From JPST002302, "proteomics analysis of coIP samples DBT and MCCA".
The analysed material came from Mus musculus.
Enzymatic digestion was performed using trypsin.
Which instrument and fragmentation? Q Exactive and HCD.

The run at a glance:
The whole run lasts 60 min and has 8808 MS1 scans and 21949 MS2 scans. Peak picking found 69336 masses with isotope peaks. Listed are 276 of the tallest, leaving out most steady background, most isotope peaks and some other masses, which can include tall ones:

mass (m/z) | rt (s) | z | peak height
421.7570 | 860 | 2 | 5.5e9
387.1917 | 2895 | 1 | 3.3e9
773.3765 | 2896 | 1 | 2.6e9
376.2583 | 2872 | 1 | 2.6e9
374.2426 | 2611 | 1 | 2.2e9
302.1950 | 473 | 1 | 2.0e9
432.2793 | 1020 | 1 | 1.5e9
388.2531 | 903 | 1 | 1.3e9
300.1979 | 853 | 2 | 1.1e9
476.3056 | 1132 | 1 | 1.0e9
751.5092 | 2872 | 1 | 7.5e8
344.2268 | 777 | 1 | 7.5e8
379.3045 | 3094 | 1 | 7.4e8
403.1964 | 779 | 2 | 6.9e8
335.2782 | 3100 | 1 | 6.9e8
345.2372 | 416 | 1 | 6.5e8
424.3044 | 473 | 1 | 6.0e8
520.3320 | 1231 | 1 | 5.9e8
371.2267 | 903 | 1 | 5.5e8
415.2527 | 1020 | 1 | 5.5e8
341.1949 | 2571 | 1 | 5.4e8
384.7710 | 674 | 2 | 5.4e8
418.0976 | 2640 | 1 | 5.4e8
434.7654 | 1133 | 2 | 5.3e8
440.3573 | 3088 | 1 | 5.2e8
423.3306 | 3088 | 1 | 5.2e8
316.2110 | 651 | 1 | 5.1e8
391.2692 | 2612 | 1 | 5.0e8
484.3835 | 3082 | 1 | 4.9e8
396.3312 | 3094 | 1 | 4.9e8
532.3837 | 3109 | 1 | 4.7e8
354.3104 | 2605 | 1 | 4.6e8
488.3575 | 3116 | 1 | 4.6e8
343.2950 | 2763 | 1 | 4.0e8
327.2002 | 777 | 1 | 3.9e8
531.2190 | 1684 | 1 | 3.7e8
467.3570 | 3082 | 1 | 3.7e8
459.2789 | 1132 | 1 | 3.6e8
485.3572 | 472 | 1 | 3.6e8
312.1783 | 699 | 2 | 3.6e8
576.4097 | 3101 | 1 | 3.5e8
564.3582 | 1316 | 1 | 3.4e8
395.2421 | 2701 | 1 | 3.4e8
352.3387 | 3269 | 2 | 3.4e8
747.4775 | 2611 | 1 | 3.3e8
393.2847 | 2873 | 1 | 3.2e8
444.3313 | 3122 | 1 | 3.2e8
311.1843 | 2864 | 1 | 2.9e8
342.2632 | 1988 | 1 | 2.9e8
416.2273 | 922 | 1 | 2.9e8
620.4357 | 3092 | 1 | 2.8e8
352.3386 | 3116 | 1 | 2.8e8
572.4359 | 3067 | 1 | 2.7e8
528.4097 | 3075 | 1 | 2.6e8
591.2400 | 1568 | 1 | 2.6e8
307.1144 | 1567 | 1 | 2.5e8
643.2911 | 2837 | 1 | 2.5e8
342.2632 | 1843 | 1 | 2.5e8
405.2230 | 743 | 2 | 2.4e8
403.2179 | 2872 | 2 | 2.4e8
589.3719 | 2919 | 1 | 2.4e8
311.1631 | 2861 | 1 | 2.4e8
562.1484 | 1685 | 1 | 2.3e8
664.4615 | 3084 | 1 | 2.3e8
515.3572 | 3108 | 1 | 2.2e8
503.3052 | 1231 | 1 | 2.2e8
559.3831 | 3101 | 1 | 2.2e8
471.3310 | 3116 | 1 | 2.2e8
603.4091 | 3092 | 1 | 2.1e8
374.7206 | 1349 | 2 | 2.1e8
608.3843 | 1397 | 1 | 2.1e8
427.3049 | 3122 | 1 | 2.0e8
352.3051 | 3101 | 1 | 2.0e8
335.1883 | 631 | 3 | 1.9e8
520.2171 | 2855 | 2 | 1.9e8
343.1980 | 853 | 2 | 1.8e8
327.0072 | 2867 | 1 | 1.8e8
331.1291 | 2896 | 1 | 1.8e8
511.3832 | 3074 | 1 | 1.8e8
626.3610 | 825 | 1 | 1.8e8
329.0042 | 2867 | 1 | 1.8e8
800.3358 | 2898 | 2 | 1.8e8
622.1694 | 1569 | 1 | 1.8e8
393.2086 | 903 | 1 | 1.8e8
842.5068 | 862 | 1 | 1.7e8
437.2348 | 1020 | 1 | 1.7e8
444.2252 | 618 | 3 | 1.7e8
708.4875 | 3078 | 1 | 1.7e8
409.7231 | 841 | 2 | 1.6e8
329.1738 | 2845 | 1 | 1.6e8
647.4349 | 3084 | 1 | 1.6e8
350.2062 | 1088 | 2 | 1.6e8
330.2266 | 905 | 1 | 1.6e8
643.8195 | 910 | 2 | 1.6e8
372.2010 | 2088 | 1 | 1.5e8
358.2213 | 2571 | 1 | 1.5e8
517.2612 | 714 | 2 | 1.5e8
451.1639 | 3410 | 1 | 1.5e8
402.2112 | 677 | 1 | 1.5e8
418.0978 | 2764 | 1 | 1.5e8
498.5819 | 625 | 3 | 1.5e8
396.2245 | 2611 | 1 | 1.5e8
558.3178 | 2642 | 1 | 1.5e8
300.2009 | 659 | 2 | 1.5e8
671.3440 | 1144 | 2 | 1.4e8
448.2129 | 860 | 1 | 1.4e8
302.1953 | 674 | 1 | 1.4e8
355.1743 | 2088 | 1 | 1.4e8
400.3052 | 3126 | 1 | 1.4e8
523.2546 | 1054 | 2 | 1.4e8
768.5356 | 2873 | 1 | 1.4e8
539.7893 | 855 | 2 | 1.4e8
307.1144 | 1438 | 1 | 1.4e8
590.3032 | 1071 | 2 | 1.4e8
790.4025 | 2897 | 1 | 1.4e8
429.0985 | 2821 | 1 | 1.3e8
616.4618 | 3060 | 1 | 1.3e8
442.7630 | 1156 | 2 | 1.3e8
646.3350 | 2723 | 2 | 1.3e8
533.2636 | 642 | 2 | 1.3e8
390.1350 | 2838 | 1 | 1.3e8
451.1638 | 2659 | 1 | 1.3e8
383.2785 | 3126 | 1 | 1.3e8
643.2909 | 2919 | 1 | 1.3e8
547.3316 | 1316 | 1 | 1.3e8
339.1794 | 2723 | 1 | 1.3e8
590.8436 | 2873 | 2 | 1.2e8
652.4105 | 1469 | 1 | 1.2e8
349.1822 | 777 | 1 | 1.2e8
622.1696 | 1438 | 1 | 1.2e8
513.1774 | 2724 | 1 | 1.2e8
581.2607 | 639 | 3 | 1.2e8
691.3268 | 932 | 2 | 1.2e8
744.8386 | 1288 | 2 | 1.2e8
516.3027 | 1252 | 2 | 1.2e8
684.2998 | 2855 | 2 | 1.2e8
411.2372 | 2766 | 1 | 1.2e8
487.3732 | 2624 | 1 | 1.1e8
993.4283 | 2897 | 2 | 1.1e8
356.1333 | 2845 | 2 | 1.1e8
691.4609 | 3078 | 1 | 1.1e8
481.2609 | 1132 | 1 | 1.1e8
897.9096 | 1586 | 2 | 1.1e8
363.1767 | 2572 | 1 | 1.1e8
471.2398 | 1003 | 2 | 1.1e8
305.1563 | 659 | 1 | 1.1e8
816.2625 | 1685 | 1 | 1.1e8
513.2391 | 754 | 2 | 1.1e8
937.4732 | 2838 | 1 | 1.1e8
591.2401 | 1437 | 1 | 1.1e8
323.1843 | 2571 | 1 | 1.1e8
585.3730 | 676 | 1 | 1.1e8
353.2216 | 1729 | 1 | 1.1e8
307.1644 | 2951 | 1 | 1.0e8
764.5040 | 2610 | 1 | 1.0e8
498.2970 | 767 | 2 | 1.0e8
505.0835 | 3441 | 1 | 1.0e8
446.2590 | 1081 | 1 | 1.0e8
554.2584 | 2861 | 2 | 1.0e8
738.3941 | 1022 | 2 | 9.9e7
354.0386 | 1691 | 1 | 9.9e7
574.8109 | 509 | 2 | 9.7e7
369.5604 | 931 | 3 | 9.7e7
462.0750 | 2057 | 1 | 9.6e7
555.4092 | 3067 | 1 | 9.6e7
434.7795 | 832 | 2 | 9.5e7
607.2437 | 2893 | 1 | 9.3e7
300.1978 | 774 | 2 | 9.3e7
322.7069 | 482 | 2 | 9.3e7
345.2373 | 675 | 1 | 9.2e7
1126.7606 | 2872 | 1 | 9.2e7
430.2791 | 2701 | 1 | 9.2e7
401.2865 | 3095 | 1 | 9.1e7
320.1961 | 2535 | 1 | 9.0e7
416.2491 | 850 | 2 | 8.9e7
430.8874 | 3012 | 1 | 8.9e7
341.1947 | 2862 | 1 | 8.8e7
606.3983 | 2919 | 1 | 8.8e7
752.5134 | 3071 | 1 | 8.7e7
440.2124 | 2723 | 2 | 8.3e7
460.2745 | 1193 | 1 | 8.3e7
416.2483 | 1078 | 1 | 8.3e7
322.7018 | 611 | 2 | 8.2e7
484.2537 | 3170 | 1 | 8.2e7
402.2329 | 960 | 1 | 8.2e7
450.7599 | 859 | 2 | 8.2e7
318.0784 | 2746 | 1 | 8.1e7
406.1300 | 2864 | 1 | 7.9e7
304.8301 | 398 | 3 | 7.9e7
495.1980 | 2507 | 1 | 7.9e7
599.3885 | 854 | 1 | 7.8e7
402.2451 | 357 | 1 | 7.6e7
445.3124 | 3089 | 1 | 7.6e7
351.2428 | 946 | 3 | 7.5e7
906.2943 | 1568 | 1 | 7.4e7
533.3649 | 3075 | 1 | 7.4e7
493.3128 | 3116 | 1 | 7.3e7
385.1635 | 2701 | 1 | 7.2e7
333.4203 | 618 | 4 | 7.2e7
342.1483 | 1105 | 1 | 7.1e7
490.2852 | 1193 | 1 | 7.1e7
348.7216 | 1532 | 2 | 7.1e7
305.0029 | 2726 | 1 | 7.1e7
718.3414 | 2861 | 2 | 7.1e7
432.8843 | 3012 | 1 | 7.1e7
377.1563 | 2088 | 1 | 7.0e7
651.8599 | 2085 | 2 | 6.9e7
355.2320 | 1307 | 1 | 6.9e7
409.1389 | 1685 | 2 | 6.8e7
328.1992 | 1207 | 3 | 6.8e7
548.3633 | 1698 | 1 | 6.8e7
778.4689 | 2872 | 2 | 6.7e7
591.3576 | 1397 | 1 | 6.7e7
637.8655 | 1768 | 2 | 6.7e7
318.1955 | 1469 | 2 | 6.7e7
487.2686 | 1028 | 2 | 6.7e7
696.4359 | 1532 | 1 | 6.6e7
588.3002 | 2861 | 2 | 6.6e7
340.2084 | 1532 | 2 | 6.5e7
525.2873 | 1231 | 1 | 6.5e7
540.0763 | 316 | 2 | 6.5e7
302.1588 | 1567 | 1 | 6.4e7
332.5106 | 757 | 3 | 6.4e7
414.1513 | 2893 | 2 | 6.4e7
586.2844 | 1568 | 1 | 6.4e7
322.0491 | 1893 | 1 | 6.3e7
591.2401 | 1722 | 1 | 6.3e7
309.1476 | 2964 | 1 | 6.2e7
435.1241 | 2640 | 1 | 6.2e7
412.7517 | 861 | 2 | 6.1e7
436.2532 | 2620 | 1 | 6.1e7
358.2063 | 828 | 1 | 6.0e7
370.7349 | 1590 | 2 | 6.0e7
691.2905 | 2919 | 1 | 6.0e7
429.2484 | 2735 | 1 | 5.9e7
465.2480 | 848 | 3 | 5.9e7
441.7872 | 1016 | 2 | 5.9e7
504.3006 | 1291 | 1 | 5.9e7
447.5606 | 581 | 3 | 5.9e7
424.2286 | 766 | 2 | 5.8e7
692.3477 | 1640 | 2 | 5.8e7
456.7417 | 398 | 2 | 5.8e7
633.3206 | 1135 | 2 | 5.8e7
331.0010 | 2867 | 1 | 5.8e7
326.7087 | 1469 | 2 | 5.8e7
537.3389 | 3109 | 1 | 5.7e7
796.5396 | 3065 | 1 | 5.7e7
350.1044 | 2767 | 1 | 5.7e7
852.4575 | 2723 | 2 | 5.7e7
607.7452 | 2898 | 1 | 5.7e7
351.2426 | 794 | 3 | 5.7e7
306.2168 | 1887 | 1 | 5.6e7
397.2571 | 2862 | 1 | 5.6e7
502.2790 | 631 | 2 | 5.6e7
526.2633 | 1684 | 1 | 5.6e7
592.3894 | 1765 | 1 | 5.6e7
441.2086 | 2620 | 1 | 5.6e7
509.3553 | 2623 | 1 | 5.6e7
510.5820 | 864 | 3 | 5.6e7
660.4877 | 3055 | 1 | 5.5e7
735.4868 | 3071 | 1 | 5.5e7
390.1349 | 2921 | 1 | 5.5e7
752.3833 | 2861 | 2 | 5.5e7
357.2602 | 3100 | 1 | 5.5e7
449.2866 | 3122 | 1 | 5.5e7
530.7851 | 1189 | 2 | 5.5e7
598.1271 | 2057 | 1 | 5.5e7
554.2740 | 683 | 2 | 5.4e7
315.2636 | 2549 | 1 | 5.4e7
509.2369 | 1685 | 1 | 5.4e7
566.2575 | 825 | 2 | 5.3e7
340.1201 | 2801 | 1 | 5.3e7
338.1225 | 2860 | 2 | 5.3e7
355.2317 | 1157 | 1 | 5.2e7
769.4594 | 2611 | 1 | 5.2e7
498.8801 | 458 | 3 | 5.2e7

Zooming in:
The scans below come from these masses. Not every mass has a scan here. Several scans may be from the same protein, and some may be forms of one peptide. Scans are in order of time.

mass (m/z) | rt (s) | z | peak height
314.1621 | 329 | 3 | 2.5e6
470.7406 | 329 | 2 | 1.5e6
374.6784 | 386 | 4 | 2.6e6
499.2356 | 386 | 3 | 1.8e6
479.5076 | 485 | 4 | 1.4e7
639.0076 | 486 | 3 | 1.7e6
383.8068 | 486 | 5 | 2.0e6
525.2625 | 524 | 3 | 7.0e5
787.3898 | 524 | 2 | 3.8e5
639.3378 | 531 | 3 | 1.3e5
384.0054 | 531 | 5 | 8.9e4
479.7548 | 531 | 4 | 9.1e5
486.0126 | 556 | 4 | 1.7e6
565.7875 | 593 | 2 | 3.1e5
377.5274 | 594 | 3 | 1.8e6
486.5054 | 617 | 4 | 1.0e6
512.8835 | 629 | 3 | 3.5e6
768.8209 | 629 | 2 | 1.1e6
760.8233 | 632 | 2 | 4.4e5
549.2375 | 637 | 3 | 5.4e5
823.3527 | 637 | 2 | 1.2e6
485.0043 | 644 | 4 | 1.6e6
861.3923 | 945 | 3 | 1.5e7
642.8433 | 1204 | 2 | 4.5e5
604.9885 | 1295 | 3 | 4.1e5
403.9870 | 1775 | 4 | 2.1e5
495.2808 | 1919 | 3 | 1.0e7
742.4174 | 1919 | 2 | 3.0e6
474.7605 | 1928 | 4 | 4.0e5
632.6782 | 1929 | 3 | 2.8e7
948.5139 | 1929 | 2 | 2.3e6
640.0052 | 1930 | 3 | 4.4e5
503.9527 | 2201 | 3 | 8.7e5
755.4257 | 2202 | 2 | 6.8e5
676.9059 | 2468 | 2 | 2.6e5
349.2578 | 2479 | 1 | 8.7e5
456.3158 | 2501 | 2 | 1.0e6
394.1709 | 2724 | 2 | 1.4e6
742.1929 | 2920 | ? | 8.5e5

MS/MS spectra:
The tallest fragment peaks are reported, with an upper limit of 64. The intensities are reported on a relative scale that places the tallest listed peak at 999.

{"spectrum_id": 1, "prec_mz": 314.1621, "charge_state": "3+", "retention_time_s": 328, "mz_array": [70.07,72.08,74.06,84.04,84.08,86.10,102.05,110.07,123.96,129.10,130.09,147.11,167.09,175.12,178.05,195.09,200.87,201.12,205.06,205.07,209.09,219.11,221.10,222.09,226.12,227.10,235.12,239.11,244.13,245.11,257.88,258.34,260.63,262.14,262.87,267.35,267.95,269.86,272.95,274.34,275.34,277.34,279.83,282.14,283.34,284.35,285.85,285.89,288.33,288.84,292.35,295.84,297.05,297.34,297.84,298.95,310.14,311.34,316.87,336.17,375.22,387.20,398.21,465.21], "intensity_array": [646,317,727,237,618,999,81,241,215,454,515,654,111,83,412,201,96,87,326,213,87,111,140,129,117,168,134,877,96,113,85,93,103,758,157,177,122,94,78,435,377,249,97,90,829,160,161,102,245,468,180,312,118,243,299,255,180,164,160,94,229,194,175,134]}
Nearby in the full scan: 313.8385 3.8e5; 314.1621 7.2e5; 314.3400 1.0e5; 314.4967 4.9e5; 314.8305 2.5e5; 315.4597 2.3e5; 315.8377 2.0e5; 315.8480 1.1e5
Ions assigned:
ion	m/z
y1 +K	147.11
y1++	74.06
y2 +D	262.14
y3 +L	375.22
b2 +TH	239.11
b3 +P	336.17
b4 +E	465.21
y1-H2O	129.10
y1-NH3	130.09
y2-H2O	244.13
y2-NH3	245.11
b2-H2O	221.10
immonium P	70.07
immonium E-H2O	84.04
immonium K-NH3	84.08
immonium L/I	86.10
immonium E	102.05
immonium H	110.07
Sequences that fit:
- THPETLDK (99%)

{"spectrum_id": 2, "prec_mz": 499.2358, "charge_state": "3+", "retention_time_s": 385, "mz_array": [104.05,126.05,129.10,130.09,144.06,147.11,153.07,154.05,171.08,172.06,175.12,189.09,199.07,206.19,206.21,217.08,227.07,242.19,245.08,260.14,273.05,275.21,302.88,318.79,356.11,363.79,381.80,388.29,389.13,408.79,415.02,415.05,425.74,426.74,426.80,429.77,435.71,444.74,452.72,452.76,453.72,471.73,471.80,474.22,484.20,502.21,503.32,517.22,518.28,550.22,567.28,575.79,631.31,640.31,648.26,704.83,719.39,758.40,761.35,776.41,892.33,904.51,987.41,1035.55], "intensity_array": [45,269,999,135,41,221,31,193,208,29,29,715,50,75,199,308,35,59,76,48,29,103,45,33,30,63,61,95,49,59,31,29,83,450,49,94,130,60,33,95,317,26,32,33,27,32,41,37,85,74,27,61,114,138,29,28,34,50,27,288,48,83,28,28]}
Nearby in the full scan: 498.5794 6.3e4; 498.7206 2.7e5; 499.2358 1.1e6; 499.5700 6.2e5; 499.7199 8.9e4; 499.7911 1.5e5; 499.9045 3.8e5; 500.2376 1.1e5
Ions assigned:
ion	m/z
y1 +K	147.11
y2 +K	275.21
y3 +L	388.29
y4 +D	503.32
y6 +SE	719.39
y7 +G	776.41
y8 +K	904.51
y8++	452.76
y9 +M	1035.55
y9++	518.28
y10++ +D	575.79
y11++ +E	640.31
y12++ +E	704.83
b2 +SE	217.08
y1-H2O	129.10
y1-NH3	130.09
y7-H2O	758.40
y11-H2O++	631.31
b2-H2O	199.07
a2	189.09
internal-GSED	389.13
immonium M	104.05
Sequences that fit:
- SEEDMKGSEDLKK (99%)

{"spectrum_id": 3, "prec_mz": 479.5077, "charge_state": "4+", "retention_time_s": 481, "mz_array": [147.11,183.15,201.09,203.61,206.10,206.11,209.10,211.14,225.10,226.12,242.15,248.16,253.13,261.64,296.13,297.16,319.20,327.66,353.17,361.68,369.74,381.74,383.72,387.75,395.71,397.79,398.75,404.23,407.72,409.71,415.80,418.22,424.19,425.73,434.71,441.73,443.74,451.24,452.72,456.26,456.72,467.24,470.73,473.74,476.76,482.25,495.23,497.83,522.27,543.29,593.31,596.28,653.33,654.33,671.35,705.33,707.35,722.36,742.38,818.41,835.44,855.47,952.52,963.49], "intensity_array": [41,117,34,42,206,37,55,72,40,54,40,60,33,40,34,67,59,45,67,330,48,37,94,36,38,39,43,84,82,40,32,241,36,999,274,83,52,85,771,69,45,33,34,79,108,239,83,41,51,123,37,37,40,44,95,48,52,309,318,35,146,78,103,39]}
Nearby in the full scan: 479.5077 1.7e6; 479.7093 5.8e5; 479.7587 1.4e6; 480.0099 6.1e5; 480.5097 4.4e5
Ions assigned:
ion	m/z
y1 +K	147.11
y2 +T	248.16
y3 +A	319.20
y4 +H	456.26
y5 +S	543.29
y6 +Q	671.35
y7 +A	742.38
y8 +L	855.47
y9 +P	952.52
y9++	476.76
b4	451.24
b4++	226.12
b5 +A	522.27
b5++	261.64
b6 +A	593.31
b6++	297.16
b7 +E	722.36
b7++	361.68
b8 +I	835.44
b8++	418.22
b9 +Q	963.49
b9++	482.25
y6-H2O	653.33
y6-NH3	654.33
y6-NH3++	327.66
b5-NH3++	253.13
b7-NH3	705.33
b7-NH3++	353.17
b8-NH3	818.41
b8-NH3++	409.71
b9-NH3++	473.74
internal-PL-CO	183.15
internal-AE	201.09
internal-HA	209.10
internal-PL	211.14
internal-SH	225.10
internal-IQ	242.15
internal-SHA	296.13
internal-AQSH	424.19
Sequences that fit:
- KGQHAAEIQPLAQSHATK (99%)

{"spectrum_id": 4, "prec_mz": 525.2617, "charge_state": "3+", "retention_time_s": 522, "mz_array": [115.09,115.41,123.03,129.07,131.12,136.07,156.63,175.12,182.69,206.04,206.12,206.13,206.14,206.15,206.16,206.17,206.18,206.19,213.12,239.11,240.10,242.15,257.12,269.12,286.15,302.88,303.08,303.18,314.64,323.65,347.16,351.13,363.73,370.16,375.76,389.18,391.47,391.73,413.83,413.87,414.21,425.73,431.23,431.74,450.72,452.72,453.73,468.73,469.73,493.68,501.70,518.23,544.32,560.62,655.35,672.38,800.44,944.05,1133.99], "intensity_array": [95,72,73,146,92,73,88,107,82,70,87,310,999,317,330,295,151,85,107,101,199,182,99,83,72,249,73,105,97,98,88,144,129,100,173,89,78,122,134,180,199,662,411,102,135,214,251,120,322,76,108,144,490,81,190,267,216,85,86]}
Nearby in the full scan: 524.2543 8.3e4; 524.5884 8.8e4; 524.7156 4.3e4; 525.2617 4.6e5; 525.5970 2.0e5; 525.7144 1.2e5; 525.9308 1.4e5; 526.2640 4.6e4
Ions assigned:
ion	m/z
y1 +R	175.12
y2 +Q	303.18
y3 +Q	431.23
y4 +L	544.32
y5 +Q	672.38
y6 +Q	800.44
b2 +LQ	242.15
b3 +M[+15.9949]	389.18
b4 +E	518.23
y2-NH3	286.15
y3-NH3	414.21
y5-NH3	655.35
Sequences that fit:
- LQM[+15.9949]EQQQQLQQR (99%)

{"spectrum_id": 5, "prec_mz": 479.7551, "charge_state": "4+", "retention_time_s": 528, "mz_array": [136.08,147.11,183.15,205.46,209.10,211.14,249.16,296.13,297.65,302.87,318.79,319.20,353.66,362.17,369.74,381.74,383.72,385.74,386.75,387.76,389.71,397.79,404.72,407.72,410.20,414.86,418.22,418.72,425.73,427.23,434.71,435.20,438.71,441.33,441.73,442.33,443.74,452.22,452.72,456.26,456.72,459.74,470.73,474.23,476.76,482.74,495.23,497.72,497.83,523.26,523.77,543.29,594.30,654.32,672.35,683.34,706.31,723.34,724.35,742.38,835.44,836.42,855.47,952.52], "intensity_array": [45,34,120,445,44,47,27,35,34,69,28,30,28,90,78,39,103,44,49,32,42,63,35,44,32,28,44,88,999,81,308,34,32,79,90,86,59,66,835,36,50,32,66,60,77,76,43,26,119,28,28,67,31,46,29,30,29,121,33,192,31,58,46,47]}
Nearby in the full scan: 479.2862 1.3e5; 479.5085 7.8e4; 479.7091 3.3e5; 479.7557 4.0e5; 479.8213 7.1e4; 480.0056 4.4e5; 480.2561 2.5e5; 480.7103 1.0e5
Against scan 3, the neutral mass is about 0.99 Da heavier. Recurring here: scan 3's y1, y3, y4, y5, y7, y8, y9 and y9++. Moved by the same mass, divided by the ion's charge: scan 3's b4 to 452.22, b5 to 523.26, b6 to 594.30, b6++ to 297.65, b7 to 723.34.
Ions assigned:
ion	m/z
y1 +K	147.11
y3 +AT	319.20
y4 +H	456.26
y5 +S	543.29
y7 +AQ	742.38
y8 +L	855.47
y9 +P	952.52
y9++	476.76
b4	452.22
b5 +A	523.26
b6 +A	594.30
b6++	297.65
b7 +E	723.34
b7++	362.17
b8 +I	836.42
b8++	418.72
b9++ +Q	482.74
y6-NH3	654.32
b4-NH3	435.20
b7-NH3	706.31
b7-NH3++	353.66
b8-NH3++	410.20
b9-NH3++	474.23
internal-SHA	296.13
Sequences that fit:
- KGQ[+0.9840]HAAEIQPLAQSHATK (90%)

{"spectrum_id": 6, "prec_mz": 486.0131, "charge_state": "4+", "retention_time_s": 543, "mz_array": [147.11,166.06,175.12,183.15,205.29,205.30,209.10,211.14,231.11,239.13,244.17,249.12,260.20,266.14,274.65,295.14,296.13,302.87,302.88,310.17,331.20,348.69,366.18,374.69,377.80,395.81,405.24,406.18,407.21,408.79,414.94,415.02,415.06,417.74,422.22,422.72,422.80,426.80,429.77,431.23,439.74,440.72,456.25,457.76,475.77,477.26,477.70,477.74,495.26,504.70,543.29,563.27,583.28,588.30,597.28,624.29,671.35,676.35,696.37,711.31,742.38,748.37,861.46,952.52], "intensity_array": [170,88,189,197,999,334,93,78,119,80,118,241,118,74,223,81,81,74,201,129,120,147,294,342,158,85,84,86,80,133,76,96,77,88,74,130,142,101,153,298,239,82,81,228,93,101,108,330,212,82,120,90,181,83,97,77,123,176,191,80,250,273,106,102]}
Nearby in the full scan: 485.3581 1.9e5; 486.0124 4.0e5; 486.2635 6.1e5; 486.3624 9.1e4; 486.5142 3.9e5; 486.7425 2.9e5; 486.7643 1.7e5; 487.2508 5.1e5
Against scan 3, the neutral mass is about 26.02 Da heavier. The peaks in common include that scan's y1, y4, y5, y6, y7 and y9. Shifted by that mass, divided by the ion's charge: that scan's b4 to 477.26, b4++ to 239.13, b5++ to 274.65, b6++ to 310.17, b7 to 748.37.
Ions assigned:
ion	m/z
y1 +K	147.11
y4 +HAT	456.25
y5 +S	543.29
y6 +Q	671.35
y7 +A	742.38
y9 +PL	952.52
b4	477.26
b4++	239.13
b5++ +A	274.65
b6++ +A	310.17
b7 +E	748.37
b7++	374.69
b8 +I	861.46
b8++	431.23
b9++ +Q	495.26
b5-NH3++	266.14
b7-NH3++	366.18
b8-H2O++	422.22
b8-NH3++	422.72
internal-SHA	296.13
Sequences that fit:
- [+26.0157]-KGQHAAEIQPLAQSHATK (75%)

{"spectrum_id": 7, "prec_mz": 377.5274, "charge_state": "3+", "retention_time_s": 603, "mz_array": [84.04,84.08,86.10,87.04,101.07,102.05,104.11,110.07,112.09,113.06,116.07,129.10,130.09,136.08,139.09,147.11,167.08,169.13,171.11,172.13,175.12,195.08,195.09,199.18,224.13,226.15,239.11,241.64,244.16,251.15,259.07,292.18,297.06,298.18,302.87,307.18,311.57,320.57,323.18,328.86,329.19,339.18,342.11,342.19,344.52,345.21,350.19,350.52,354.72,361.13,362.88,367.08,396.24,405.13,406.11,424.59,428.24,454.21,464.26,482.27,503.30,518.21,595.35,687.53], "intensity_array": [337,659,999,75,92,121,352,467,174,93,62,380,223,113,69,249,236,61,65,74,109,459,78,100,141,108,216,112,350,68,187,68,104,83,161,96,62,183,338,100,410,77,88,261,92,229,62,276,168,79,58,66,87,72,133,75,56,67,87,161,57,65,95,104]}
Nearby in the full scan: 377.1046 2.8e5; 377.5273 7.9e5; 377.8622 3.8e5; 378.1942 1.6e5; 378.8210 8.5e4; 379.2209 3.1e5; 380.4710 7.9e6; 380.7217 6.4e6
Ions assigned:
ion	m/z
y1 +K	147.11
y2 +P	244.16
y3 +T	345.21
y4 +H	482.27
y4++	241.64
y5 +I	595.35
y5++	298.18
y6++ +L	354.72
y7++ +M[+15.9949]	428.24
y1-H2O	129.10
y1-NH3	130.09
y2-H2O	226.15
y4-H2O	464.26
y7-CH4SO++	396.24
b2-NH3	259.07
b3-H2O	405.13
b3-NH3	406.11
b4-H2O	518.21
a1	101.07
immonium Q-NH3	84.04
immonium K-NH3	84.08
immonium L/I	86.10
immonium H	110.07
Sequences that fit:
- QM[+15.9949]M[+15.9949]LIHTPK (99%)

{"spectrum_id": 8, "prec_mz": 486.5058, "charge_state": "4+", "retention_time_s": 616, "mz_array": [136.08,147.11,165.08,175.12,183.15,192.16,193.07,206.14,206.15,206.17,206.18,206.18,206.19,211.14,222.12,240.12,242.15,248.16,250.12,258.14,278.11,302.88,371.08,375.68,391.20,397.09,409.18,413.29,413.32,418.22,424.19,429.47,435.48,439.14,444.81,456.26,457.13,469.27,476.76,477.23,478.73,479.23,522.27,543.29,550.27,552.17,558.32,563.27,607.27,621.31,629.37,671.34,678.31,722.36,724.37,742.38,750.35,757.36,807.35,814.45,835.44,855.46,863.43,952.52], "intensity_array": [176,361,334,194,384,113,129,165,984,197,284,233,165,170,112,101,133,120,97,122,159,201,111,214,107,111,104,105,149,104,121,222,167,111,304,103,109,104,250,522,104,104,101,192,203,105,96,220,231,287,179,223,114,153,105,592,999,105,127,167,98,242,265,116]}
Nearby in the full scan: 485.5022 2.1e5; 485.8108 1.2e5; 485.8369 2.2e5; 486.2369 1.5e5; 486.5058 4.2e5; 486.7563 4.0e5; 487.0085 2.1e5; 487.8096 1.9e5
Against scan 3, this peptide measures about 27.99 Da heavier. Recurring here: that scan's y2, y4, y5, y6, y7, y8, y9 and y9++. Shifted by that mass, divided by the ion's charge: scan 3's b4 to 479.23, b4++ to 240.12, b5 to 550.27, b6 to 621.31, b7 to 750.35.
Ions assigned:
ion	m/z
y1 +K	147.11
y2 +T	248.16
y4 +HA	456.26
y5 +S	543.29
y6 +Q	671.34
y7 +A	742.38
y8 +L	855.46
y9 +P	952.52
y9++	476.76
b4	479.23
b4++	240.12
b5 +A	550.27
b6 +A	621.31
b7 +E	750.35
b7++	375.68
b8 +I	863.43
y7-H2O	724.37
a7	722.36
a8	835.44
internal-HAAE	409.18
internal-AQSH	424.19
Sequences that fit:
- K[+27.9949]GQHAAEIQPLAQSHATK (75%)
- [+27.9949]-KGQHAAEIQPLAQSHATK (10%)
These differ only in where the modification sits.

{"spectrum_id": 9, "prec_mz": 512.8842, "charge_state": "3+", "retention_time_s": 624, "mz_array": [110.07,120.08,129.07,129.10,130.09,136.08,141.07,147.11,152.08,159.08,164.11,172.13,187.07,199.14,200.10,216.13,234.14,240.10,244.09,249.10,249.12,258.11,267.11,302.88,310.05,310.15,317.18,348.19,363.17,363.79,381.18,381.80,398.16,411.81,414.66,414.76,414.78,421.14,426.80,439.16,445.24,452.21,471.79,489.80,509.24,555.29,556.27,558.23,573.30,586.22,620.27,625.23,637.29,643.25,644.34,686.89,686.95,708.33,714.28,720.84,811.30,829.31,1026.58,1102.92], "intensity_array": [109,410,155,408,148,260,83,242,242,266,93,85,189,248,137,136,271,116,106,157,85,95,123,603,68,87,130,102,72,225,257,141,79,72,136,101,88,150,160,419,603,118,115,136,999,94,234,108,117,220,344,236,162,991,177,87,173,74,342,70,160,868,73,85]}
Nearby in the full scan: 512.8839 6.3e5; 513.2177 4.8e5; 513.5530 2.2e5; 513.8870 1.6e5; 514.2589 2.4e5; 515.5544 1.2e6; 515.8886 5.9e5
Ions assigned:
ion	m/z
y1 +K	147.11
y2 +S	234.14
y3 +M[+15.9949]	381.18
y4 +A	452.21
y5 +G	509.24
y6 +Q	637.29
y7 +A	708.33
b2 +[+42.0106]-HS	267.11
b4 +GD	439.16
b5 +F	586.22
b6 +G	643.25
b7 +A	714.28
b8 +D	829.31
y1-H2O	129.10
y1-NH3	130.09
y2-H2O	216.13
y3-CH4SO	317.18
y3-H2O	363.17
y5-CH4SO	445.24
y6-CH4SO	573.30
y6-NH3	620.27
y6-H2O++	310.15
y7-CH4SO	644.34
b2-H2O	249.10
b4-H2O	421.14
b6-H2O	625.23
b8-H2O	811.30
a1	152.08
a5	558.23
internal-GA	129.07
internal-AD-CO	159.08
internal-AD	187.07
internal-AQ	200.10
internal-GAD	244.09
internal-ADA	258.11
immonium H	110.07
immonium F	120.08
Sequences that fit:
- [+42.0106]-HSGDFGADAQGAM[+15.9949]SK (85%)

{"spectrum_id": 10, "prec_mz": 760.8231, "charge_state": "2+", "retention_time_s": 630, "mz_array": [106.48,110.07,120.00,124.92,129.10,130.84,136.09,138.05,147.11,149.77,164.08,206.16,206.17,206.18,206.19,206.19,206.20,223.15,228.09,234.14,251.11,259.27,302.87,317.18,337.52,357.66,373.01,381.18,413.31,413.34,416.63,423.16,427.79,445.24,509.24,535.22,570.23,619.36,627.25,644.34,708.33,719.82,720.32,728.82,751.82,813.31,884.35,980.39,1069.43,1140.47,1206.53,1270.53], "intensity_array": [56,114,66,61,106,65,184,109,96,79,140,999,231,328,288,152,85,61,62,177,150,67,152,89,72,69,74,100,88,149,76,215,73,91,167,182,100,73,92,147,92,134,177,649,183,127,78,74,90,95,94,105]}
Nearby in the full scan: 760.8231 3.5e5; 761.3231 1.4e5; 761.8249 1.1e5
Relative to scan 9, the neutral mass is about 16.00 Da lighter. Recurring here: that scan's y1, y2, y3, y5 and y7. Moved by the same mass: that scan's b2 to 251.11, b4 to 423.16, b5 to 570.23, b6 to 627.25, b8 to 813.31.
Ions assigned:
ion	m/z
y1 +K	147.11
y2 +S	234.14
y3 +M[+15.9949]	381.18
y5 +GA	509.24
y7 +AQ	708.33
y13	1270.53
b1 +[+26.0157]-H	164.08
b2 +S	251.11
b4 +GD	423.16
b5 +F	570.23
b6 +G	627.25
b8 +AD	813.31
b9 +A	884.35
b11 +QG	1069.43
b11++	535.22
b12 +A	1140.47
y1-H2O	129.10
y3-CH4SO	317.18
y5-CH4SO	445.24
y7-CH4SO	644.34
y13-CH4SO	1206.53
a1	136.09
prec-CH4SO++	728.82
prec-H2O++	751.82
immonium H	110.07
Sequences that fit:
- [+26.0157]-HSGDFGADAQGAM[+15.9949]SK (80%)

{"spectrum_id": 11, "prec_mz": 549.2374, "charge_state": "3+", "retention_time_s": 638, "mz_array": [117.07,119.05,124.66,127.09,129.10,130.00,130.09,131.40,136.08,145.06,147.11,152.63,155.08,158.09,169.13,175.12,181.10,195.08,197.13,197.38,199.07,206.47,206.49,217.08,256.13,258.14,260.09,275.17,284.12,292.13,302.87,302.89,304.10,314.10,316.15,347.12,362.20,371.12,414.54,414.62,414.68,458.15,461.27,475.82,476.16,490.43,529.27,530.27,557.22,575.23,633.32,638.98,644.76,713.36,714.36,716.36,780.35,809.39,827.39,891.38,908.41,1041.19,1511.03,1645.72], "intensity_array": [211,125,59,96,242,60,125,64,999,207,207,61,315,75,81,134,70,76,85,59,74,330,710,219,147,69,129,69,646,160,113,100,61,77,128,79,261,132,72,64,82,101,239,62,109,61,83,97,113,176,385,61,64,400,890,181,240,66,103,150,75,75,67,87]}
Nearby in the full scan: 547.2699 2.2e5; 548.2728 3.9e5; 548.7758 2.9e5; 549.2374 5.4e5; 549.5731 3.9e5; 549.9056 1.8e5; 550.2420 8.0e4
Ions assigned:
ion	m/z
y1 +K	147.11
y2 +Q	275.17
y3 +S	362.20
y4 +V	461.27
y6 +GD	633.32
y7 +M[+15.9949]	780.35
y8 +Q	908.41
b2 +SG	145.06
b3 +D	260.09
b4 +S	347.12
b5 +E	476.16
b6 +V	575.23
y1-H2O	129.10
y1-NH3	130.09
y2-NH3	258.14
y7-CH4SO	716.36
y8-NH3	891.38
b5-H2O	458.15
b6-H2O	557.22
a2	117.07
internal-SEV	316.15
immonium Y	136.08
Sequences that fit:
- SGDSEVYQM[+15.9949]GDVSQK (99%)

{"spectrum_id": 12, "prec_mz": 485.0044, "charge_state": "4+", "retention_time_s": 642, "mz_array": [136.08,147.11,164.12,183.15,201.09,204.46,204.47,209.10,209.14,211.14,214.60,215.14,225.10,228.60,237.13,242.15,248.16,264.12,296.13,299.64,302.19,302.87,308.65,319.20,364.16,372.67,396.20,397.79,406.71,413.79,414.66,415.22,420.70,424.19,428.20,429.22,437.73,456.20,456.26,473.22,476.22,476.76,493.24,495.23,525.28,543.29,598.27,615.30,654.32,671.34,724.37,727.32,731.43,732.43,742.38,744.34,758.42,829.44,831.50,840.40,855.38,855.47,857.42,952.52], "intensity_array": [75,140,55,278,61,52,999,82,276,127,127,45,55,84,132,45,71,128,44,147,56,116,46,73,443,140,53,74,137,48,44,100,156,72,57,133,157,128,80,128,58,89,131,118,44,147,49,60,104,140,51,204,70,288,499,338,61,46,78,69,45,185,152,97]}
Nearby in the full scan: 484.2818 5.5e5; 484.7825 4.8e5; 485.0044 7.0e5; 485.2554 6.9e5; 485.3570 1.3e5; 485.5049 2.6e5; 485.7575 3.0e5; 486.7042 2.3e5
Ions assigned: none
Sequences that fit: no peptide assigned

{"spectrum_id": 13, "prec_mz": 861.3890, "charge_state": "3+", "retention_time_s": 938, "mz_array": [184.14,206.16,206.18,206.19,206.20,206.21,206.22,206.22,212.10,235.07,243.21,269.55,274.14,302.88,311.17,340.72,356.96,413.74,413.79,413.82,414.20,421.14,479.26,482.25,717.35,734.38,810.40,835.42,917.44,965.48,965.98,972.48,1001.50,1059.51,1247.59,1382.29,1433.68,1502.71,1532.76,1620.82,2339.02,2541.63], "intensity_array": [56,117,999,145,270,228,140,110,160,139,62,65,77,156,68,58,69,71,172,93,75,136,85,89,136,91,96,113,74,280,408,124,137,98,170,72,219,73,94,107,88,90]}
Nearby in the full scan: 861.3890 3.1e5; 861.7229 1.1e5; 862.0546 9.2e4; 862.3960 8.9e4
Ions assigned:
ion	m/z
y8	734.38
y9 +T	835.42
y10 +H	972.48
y11 +S	1059.51
y13 +ST	1247.59
y15 +SV	1433.68
y15++	717.35
y16 +V	1532.76
y17++ +S	810.40
y19++ +N[+0.9840]V	917.44
y20++ +P	965.98
y21++ +A	1001.50
b2 +M[+15.9949]S	235.07
b4 +GE	421.14
internal-SVS	274.14
Sequences that fit:
- M[+15.9949]SGEC[+57.0215]APN[+0.9840]VSVSVSTSHTTISGGGSR (90%)

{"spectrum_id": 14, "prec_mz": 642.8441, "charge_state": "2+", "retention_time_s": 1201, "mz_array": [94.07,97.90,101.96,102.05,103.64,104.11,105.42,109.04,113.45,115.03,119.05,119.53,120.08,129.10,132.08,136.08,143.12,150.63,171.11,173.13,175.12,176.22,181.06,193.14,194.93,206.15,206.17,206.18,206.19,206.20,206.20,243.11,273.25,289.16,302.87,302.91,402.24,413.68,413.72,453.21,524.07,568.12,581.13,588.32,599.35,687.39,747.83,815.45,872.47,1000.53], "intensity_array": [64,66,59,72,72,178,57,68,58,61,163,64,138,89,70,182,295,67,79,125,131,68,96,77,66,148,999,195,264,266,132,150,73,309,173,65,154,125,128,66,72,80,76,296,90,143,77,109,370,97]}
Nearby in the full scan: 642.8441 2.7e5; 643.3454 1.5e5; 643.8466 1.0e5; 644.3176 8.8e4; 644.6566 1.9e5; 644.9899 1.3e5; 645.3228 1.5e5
Ions assigned:
ion	m/z
y1 +R	175.12
y3 +GG	289.16
y4 +I	402.24
y5 +W	588.32
y6 +V	687.39
y7 +Q	815.45
y8 +G	872.47
y9 +Q	1000.53
b2 +GI	171.11
b5-NH3	453.21
a2	143.12
Sequences that fit:
- GINQGQVWIGGR (99%)

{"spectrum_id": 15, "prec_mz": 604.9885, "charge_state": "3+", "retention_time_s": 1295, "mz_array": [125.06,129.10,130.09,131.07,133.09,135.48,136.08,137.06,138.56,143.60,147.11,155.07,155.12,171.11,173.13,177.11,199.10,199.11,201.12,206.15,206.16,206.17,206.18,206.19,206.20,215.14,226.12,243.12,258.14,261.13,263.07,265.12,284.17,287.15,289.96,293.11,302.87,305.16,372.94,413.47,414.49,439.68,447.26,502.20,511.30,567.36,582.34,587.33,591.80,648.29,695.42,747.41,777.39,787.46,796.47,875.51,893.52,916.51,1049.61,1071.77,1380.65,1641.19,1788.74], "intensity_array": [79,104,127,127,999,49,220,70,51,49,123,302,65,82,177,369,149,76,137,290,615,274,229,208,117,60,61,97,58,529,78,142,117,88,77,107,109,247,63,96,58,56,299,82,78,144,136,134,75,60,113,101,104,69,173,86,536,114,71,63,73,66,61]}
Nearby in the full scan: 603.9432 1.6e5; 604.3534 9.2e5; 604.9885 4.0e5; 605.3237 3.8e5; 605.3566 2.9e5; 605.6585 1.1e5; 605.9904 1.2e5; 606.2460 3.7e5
Ions assigned:
ion	m/z
y1 +K	147.11
y2 +H	284.17
y4 +NL	511.30
y5 +A	582.34
y6 +L	695.42
y7 +T	796.47
y8 +P	893.52
y8++	447.26
y10 +GV	1049.61
b2 +LS	201.12
y1-H2O	129.10
y1-NH3	130.09
y8-H2O	875.51
a2	173.13
internal-TGV	258.14
Sequences that fit:
- LSTVDM[+15.9949]TGVPTLANLHK (99%)

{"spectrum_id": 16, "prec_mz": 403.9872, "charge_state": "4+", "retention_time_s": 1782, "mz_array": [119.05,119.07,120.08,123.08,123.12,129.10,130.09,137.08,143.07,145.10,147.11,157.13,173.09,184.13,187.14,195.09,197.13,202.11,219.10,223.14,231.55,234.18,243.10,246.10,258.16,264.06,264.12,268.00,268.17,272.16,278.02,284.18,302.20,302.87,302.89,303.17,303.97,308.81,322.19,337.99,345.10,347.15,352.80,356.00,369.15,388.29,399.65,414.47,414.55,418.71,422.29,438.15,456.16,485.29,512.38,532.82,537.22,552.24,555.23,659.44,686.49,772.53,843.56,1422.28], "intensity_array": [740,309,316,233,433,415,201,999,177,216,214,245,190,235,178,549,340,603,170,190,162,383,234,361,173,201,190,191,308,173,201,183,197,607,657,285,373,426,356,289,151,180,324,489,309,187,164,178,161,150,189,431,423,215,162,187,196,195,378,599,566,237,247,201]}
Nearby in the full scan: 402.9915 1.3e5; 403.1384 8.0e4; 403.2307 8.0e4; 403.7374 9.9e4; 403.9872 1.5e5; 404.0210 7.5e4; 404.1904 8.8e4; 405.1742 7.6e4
Ions assigned:
ion	m/z
y1 +K	147.11
y3 +LK	388.29
y6 +GTI	659.44
y7 +L	772.53
y8 +A	843.56
y8++	422.29
b2 +HG	195.09
b4 +C[+57.0215]T	456.16
b5 +V	555.23
y1-H2O	129.10
y1-NH3	130.09
b4-H2O	438.15
b5-H2O	537.22
Sequences that fit:
- HGC[+57.0215]TVLTALGTILKK as its M+1 isotope (99%)

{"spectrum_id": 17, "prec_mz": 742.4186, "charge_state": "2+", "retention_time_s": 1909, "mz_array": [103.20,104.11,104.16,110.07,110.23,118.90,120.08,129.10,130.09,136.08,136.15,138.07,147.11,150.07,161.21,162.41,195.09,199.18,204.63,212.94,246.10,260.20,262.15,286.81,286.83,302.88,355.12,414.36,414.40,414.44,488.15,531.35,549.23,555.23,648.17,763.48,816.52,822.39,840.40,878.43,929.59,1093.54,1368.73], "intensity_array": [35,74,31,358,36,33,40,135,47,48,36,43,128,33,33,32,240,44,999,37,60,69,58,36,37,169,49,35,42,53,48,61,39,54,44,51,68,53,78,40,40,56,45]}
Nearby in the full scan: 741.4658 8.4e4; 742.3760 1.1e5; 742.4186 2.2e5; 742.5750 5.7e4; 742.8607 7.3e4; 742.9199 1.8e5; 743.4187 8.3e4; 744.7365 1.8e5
Ions assigned:
ion	m/z
y1 +K	147.11
y2 +L	260.20
y5 +GTI	531.35
y8 +TAL	816.52
y9 +L	929.59
b2 +HG	195.09
b3 +C[+57.0215]	355.12
b5 +TV	555.23
b8 +LTA	840.40
y1-H2O	129.10
y1-NH3	130.09
b8-H2O	822.39
b11-H2O	1093.54
immonium H	110.07
Sequences that fit:
- HGC[+57.0215]TVLTALGTILK (99%)

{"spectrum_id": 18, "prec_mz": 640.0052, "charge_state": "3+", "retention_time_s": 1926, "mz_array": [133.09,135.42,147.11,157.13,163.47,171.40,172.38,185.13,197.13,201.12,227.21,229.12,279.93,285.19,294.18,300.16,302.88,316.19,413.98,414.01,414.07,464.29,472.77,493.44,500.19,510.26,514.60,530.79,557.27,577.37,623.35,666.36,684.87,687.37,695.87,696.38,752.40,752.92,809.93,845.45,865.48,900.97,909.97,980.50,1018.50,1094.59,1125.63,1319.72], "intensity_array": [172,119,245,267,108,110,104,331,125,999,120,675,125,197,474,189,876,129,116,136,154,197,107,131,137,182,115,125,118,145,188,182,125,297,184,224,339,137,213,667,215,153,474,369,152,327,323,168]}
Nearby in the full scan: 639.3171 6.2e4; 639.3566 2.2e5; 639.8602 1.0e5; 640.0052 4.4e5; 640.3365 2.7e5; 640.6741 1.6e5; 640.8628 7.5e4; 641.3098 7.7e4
Ions assigned:
ion	m/z
y1 +K	147.11
y2 +F	294.18
y4 +GL	464.29
y5 +I	577.37
y10	1125.63
y13++ +AGH	695.87
y15++ +DL	809.93
y16++ +A	845.45
y17++ +E	909.97
b2 +VE	229.12
b3 +A	300.16
y13-NH3++	687.37
y17-H2O++	900.97
a2	201.12
internal-LA-CO	157.13
internal-LA	185.13
y13++ isotope	696.38
Sequences that fit:
- VEADLAGHGQEVLIGLFK, carrying a sodium ion in place of a proton (+21.982 Da) at an undetermined site (90%)

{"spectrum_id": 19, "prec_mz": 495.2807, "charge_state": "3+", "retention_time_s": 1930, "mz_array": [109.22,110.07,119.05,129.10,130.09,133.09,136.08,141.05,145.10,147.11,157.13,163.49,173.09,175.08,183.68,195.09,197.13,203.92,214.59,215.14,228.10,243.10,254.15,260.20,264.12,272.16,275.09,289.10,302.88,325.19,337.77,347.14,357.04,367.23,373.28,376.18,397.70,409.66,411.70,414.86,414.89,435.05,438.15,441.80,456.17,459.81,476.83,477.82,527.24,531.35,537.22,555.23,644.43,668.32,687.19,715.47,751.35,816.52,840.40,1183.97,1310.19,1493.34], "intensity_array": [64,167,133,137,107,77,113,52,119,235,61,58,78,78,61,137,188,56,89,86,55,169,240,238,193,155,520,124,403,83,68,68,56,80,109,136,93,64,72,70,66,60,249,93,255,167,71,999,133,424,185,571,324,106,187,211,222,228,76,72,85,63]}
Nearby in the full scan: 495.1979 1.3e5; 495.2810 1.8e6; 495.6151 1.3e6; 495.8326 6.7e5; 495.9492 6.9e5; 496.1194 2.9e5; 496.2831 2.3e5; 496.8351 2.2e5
The same neutral mass as scan 17, at another charge and at about the same time. Recurring here: scan 17's b2, b5, b8, y1, y2, y5 and y8.
Ions assigned:
ion	m/z
y1 +K	147.11
y2 +L	260.20
y3 +I	373.28
y5 +GT	531.35
y6 +L	644.43
y7 +A	715.47
y8 +T	816.52
b2 +HG	195.09
b4 +C[+57.0215]T	456.17
b5 +V	555.23
b6 +L	668.32
b8 +TA	840.40
y1-H2O	129.10
y1-NH3	130.09
b4-H2O	438.15
b5-H2O	537.22
b7-H2O	751.35
b7-H2O++	376.18
b8-H2O++	411.70
a5	527.24
internal-TA-CO	145.10
internal-TA	173.09
internal-LT-H2O	197.13
internal-LT	215.14
internal-LGT-H2O	254.15
internal-LGT	272.16
immonium H	110.07
Sequences that fit:
- HGC[+57.0215]TVLTALGTILK (99%)

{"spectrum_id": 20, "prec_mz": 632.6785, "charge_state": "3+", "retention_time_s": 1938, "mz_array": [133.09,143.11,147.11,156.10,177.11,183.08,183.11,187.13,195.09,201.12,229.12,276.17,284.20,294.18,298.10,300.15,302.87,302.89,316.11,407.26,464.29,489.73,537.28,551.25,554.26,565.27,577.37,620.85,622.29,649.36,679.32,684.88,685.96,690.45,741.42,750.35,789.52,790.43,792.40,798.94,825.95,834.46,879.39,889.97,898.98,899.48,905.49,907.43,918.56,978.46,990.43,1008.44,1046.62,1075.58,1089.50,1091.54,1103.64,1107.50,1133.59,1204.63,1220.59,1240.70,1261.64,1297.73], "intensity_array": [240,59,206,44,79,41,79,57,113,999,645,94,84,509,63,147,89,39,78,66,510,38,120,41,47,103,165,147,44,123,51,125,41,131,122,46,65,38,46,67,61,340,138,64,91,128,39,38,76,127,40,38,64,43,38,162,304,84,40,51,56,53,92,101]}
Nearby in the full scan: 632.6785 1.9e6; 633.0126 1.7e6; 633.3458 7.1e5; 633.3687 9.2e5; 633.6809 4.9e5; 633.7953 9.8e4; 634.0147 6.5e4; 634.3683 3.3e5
Against scan 18, the neutral mass is about 21.98 Da lighter. The peaks in common include scan 18's b2, b3, y1, y2, y4 and y5. Shifted by that mass, divided by the ion's charge: scan 18's y10 to 1103.64, y13++ to 684.88, y15++ to 798.94, y16++ to 834.46, y17++ to 898.98.
Ions assigned:
ion	m/z
y1 +K	147.11
y2 +F	294.18
y3 +L	407.26
y4 +G	464.29
y5 +I	577.37
y6 +L	690.45
y7 +V	789.52
y8 +E	918.56
y9 +Q	1046.62
y10 +G	1103.64
y11 +H	1240.70
y11++	620.85
y12 +G	1297.73
y12++	649.36
y13++ +A	684.88
y14++ +L	741.42
y15++ +D	798.94
y16++ +A	834.46
y17++ +E	898.98
b2 +VE	229.12
b3 +A	300.15
b10	978.46
b10++	489.73
b11 +E	1107.50
b11++	554.26
y2-H2O	276.17
y15-NH3++	790.43
y16-NH3++	825.95
y17-H2O++	889.97
b11-H2O	1089.50
a2	201.12
internal-GH	195.09
internal-LIG	284.20
internal-EAD-H2O	298.10
internal-EAD	316.11
y17++ isotope	899.48
Sequences that fit:
- VEADLAGHGQEVLIGLFK (99%)

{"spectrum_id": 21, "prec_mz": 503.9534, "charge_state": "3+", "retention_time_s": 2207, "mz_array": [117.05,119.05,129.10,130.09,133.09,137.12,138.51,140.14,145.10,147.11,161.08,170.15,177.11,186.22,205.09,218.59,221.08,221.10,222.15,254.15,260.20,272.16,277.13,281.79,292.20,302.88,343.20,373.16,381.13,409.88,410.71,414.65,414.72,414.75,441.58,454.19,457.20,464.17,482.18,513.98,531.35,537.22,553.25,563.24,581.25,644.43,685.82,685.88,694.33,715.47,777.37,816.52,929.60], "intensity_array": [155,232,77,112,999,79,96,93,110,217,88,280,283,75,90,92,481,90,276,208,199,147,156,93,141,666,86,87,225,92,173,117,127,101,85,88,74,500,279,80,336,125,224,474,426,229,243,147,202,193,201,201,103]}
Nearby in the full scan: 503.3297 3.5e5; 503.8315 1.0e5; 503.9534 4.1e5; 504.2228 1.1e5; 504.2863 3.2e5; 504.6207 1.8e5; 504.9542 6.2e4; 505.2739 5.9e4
Against scan 17, the neutral mass is about 26.02 Da heavier. Recurring here: that scan's y1, y2, y5, y8 and y9. Moved by the same mass: that scan's b2 to 221.10, b3 to 381.13, b5 to 581.25.
Ions assigned:
ion	m/z
y1 +K	147.11
y2 +L	260.20
y5 +GTI	531.35
y6 +L	644.43
y7 +A	715.47
y8 +T	816.52
y9 +L	929.60
b2 +[+26.0157]-HG	221.10
b3 +C[+57.0215]	381.13
b4 +T	482.18
b5 +V	581.25
b6 +L	694.33
y1-H2O	129.10
y1-NH3	130.09
b4-H2O	464.17
b5-H2O	563.24
b7-H2O	777.37
a4	454.19
a5	553.25
internal-LGT-H2O	254.15
internal-LGT	272.16
internal-TALG	343.20
Sequences that fit:
- [+26.0157]-HGC[+57.0215]TVLTALGTILK (90%)

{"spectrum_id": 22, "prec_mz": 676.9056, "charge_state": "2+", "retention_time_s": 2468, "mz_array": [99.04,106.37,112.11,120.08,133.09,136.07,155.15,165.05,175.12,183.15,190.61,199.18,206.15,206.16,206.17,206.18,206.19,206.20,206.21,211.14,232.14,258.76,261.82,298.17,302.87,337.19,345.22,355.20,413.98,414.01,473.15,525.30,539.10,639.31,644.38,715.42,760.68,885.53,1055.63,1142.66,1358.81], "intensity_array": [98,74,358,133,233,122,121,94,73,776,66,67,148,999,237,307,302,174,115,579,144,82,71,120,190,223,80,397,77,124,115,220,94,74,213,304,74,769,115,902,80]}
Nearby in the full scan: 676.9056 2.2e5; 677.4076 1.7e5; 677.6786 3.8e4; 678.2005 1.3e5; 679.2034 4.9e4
Ions assigned:
ion	m/z
y1 +R	175.12
y2 +G	232.14
y3 +I	345.22
y5 +WI	644.38
y6 +A	715.42
y8 +GL	885.53
y10 +GL	1055.63
y11 +S	1142.66
b2 +[+26.0157]-IA	211.14
b3 +S	298.17
b4 +G	355.20
b6 +LG	525.30
b4-H2O	337.19
a1	112.11
a2	183.15
Sequences that fit:
- [+26.0157]-IASGLGLAWIIGR (90%)

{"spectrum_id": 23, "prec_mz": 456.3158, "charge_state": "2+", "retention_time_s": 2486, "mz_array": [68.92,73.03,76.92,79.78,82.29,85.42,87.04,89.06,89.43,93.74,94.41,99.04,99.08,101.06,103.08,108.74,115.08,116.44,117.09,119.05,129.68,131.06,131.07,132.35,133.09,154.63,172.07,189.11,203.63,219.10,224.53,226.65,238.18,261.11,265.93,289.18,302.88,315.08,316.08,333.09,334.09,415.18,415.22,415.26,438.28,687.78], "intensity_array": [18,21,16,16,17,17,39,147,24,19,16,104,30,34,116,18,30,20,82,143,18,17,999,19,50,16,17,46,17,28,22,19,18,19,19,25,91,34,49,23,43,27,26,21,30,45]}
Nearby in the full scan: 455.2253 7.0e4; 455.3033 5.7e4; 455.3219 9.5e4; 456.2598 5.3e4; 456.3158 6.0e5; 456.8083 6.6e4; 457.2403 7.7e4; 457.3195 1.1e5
Ions assigned: none
Sequences that fit: no reliable match

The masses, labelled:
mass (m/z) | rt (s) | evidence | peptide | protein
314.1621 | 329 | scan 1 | THPETLDK | Mb
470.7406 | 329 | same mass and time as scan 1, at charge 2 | THPETLDK | Mb
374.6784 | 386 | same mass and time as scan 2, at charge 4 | SEEDMKGSEDLKK | Mb
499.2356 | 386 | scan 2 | SEEDMKGSEDLKK | Mb
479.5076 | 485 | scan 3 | KGQHAAEIQPLAQSHATK | Mb
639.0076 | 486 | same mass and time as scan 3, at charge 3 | KGQHAAEIQPLAQSHATK | Mb
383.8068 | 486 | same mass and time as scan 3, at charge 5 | KGQHAAEIQPLAQSHATK | Mb
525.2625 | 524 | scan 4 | LQM[+15.9949]EQQQQLQQR | Tomm22
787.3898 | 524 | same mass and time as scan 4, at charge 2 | LQM[+15.9949]EQQQQLQQR | Tomm22
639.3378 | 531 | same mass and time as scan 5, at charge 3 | KGQ[+0.9840]HAAEIQPLAQSHATK | Mb
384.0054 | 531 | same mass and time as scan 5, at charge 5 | KGQ[+0.9840]HAAEIQPLAQSHATK | Mb
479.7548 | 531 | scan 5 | KGQ[+0.9840]HAAEIQPLAQSHATK | Mb
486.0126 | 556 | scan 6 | [+26.0157]-KGQHAAEIQPLAQSHATK (uncertain) | Mb, if the peptide is right
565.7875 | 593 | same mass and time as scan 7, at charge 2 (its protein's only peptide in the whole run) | QM[+15.9949]M[+15.9949]LIHTPK | Mtatp6 (rests on one peptide)
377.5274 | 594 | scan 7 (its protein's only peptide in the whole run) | QM[+15.9949]M[+15.9949]LIHTPK | Mtatp6 (rests on one peptide)
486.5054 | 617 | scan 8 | K[+27.9949]GQHAAEIQPLAQSHATK (site uncertain) | Mb
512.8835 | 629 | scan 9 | [+42.0106]-HSGDFGADAQGAM[+15.9949]SK | Mb
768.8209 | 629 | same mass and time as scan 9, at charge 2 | [+42.0106]-HSGDFGADAQGAM[+15.9949]SK | Mb
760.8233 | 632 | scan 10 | [+26.0157]-HSGDFGADAQGAM[+15.9949]SK (uncertain) | Mb, if the peptide is right
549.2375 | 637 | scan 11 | SGDSEVYQM[+15.9949]GDVSQK | Ssbp1
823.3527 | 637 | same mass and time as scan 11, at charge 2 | SGDSEVYQM[+15.9949]GDVSQK | Ssbp1
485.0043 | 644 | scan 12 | unknown | -
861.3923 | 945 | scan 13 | M[+15.9949]SGEC[+57.0215]APN[+0.9840]VSVSVSTSHTTISGGGSR | KRT1 of Homo sapiens (or a close relative), a contaminant
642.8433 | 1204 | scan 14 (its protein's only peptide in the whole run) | GINQGQVWIGGR | Prg2 (rests on one peptide)
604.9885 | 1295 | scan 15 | LSTVDM[+15.9949]TGVPTLANLHK | Ptpmt1
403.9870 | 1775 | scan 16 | HGC[+57.0215]TVLTALGTILKK as its M+1 isotope | Mb
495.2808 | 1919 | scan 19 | HGC[+57.0215]TVLTALGTILK | Mb
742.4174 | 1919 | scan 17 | HGC[+57.0215]TVLTALGTILK | Mb
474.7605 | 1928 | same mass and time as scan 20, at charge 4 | VEADLAGHGQEVLIGLFK | Mb
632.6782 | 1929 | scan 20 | VEADLAGHGQEVLIGLFK | Mb
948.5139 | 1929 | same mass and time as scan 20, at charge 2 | VEADLAGHGQEVLIGLFK | Mb
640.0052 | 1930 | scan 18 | VEADLAGHGQEVLIGLFK with a sodium ion in place of a proton (+21.982 Da); the site is not settled | Mb
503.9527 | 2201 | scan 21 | [+26.0157]-HGC[+57.0215]TVLTALGTILK | Mb
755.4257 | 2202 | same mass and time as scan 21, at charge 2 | [+26.0157]-HGC[+57.0215]TVLTALGTILK | Mb
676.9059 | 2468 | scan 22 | [+26.0157]-IASGLGLAWIIGR | Mgst3
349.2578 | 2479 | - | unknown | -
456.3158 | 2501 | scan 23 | unknown | -
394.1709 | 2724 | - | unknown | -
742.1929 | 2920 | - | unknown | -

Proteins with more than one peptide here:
- Scans 1, 2, 3, 5, 8, 9, 16, 17, 18, 19, 20 and 21: 7 peptides of Myoglobin (Mb, P04247). These scans cover residues 18-43, 52-97 and 120-134 of its 154 residues. Scans 6 and 10 may belong here too.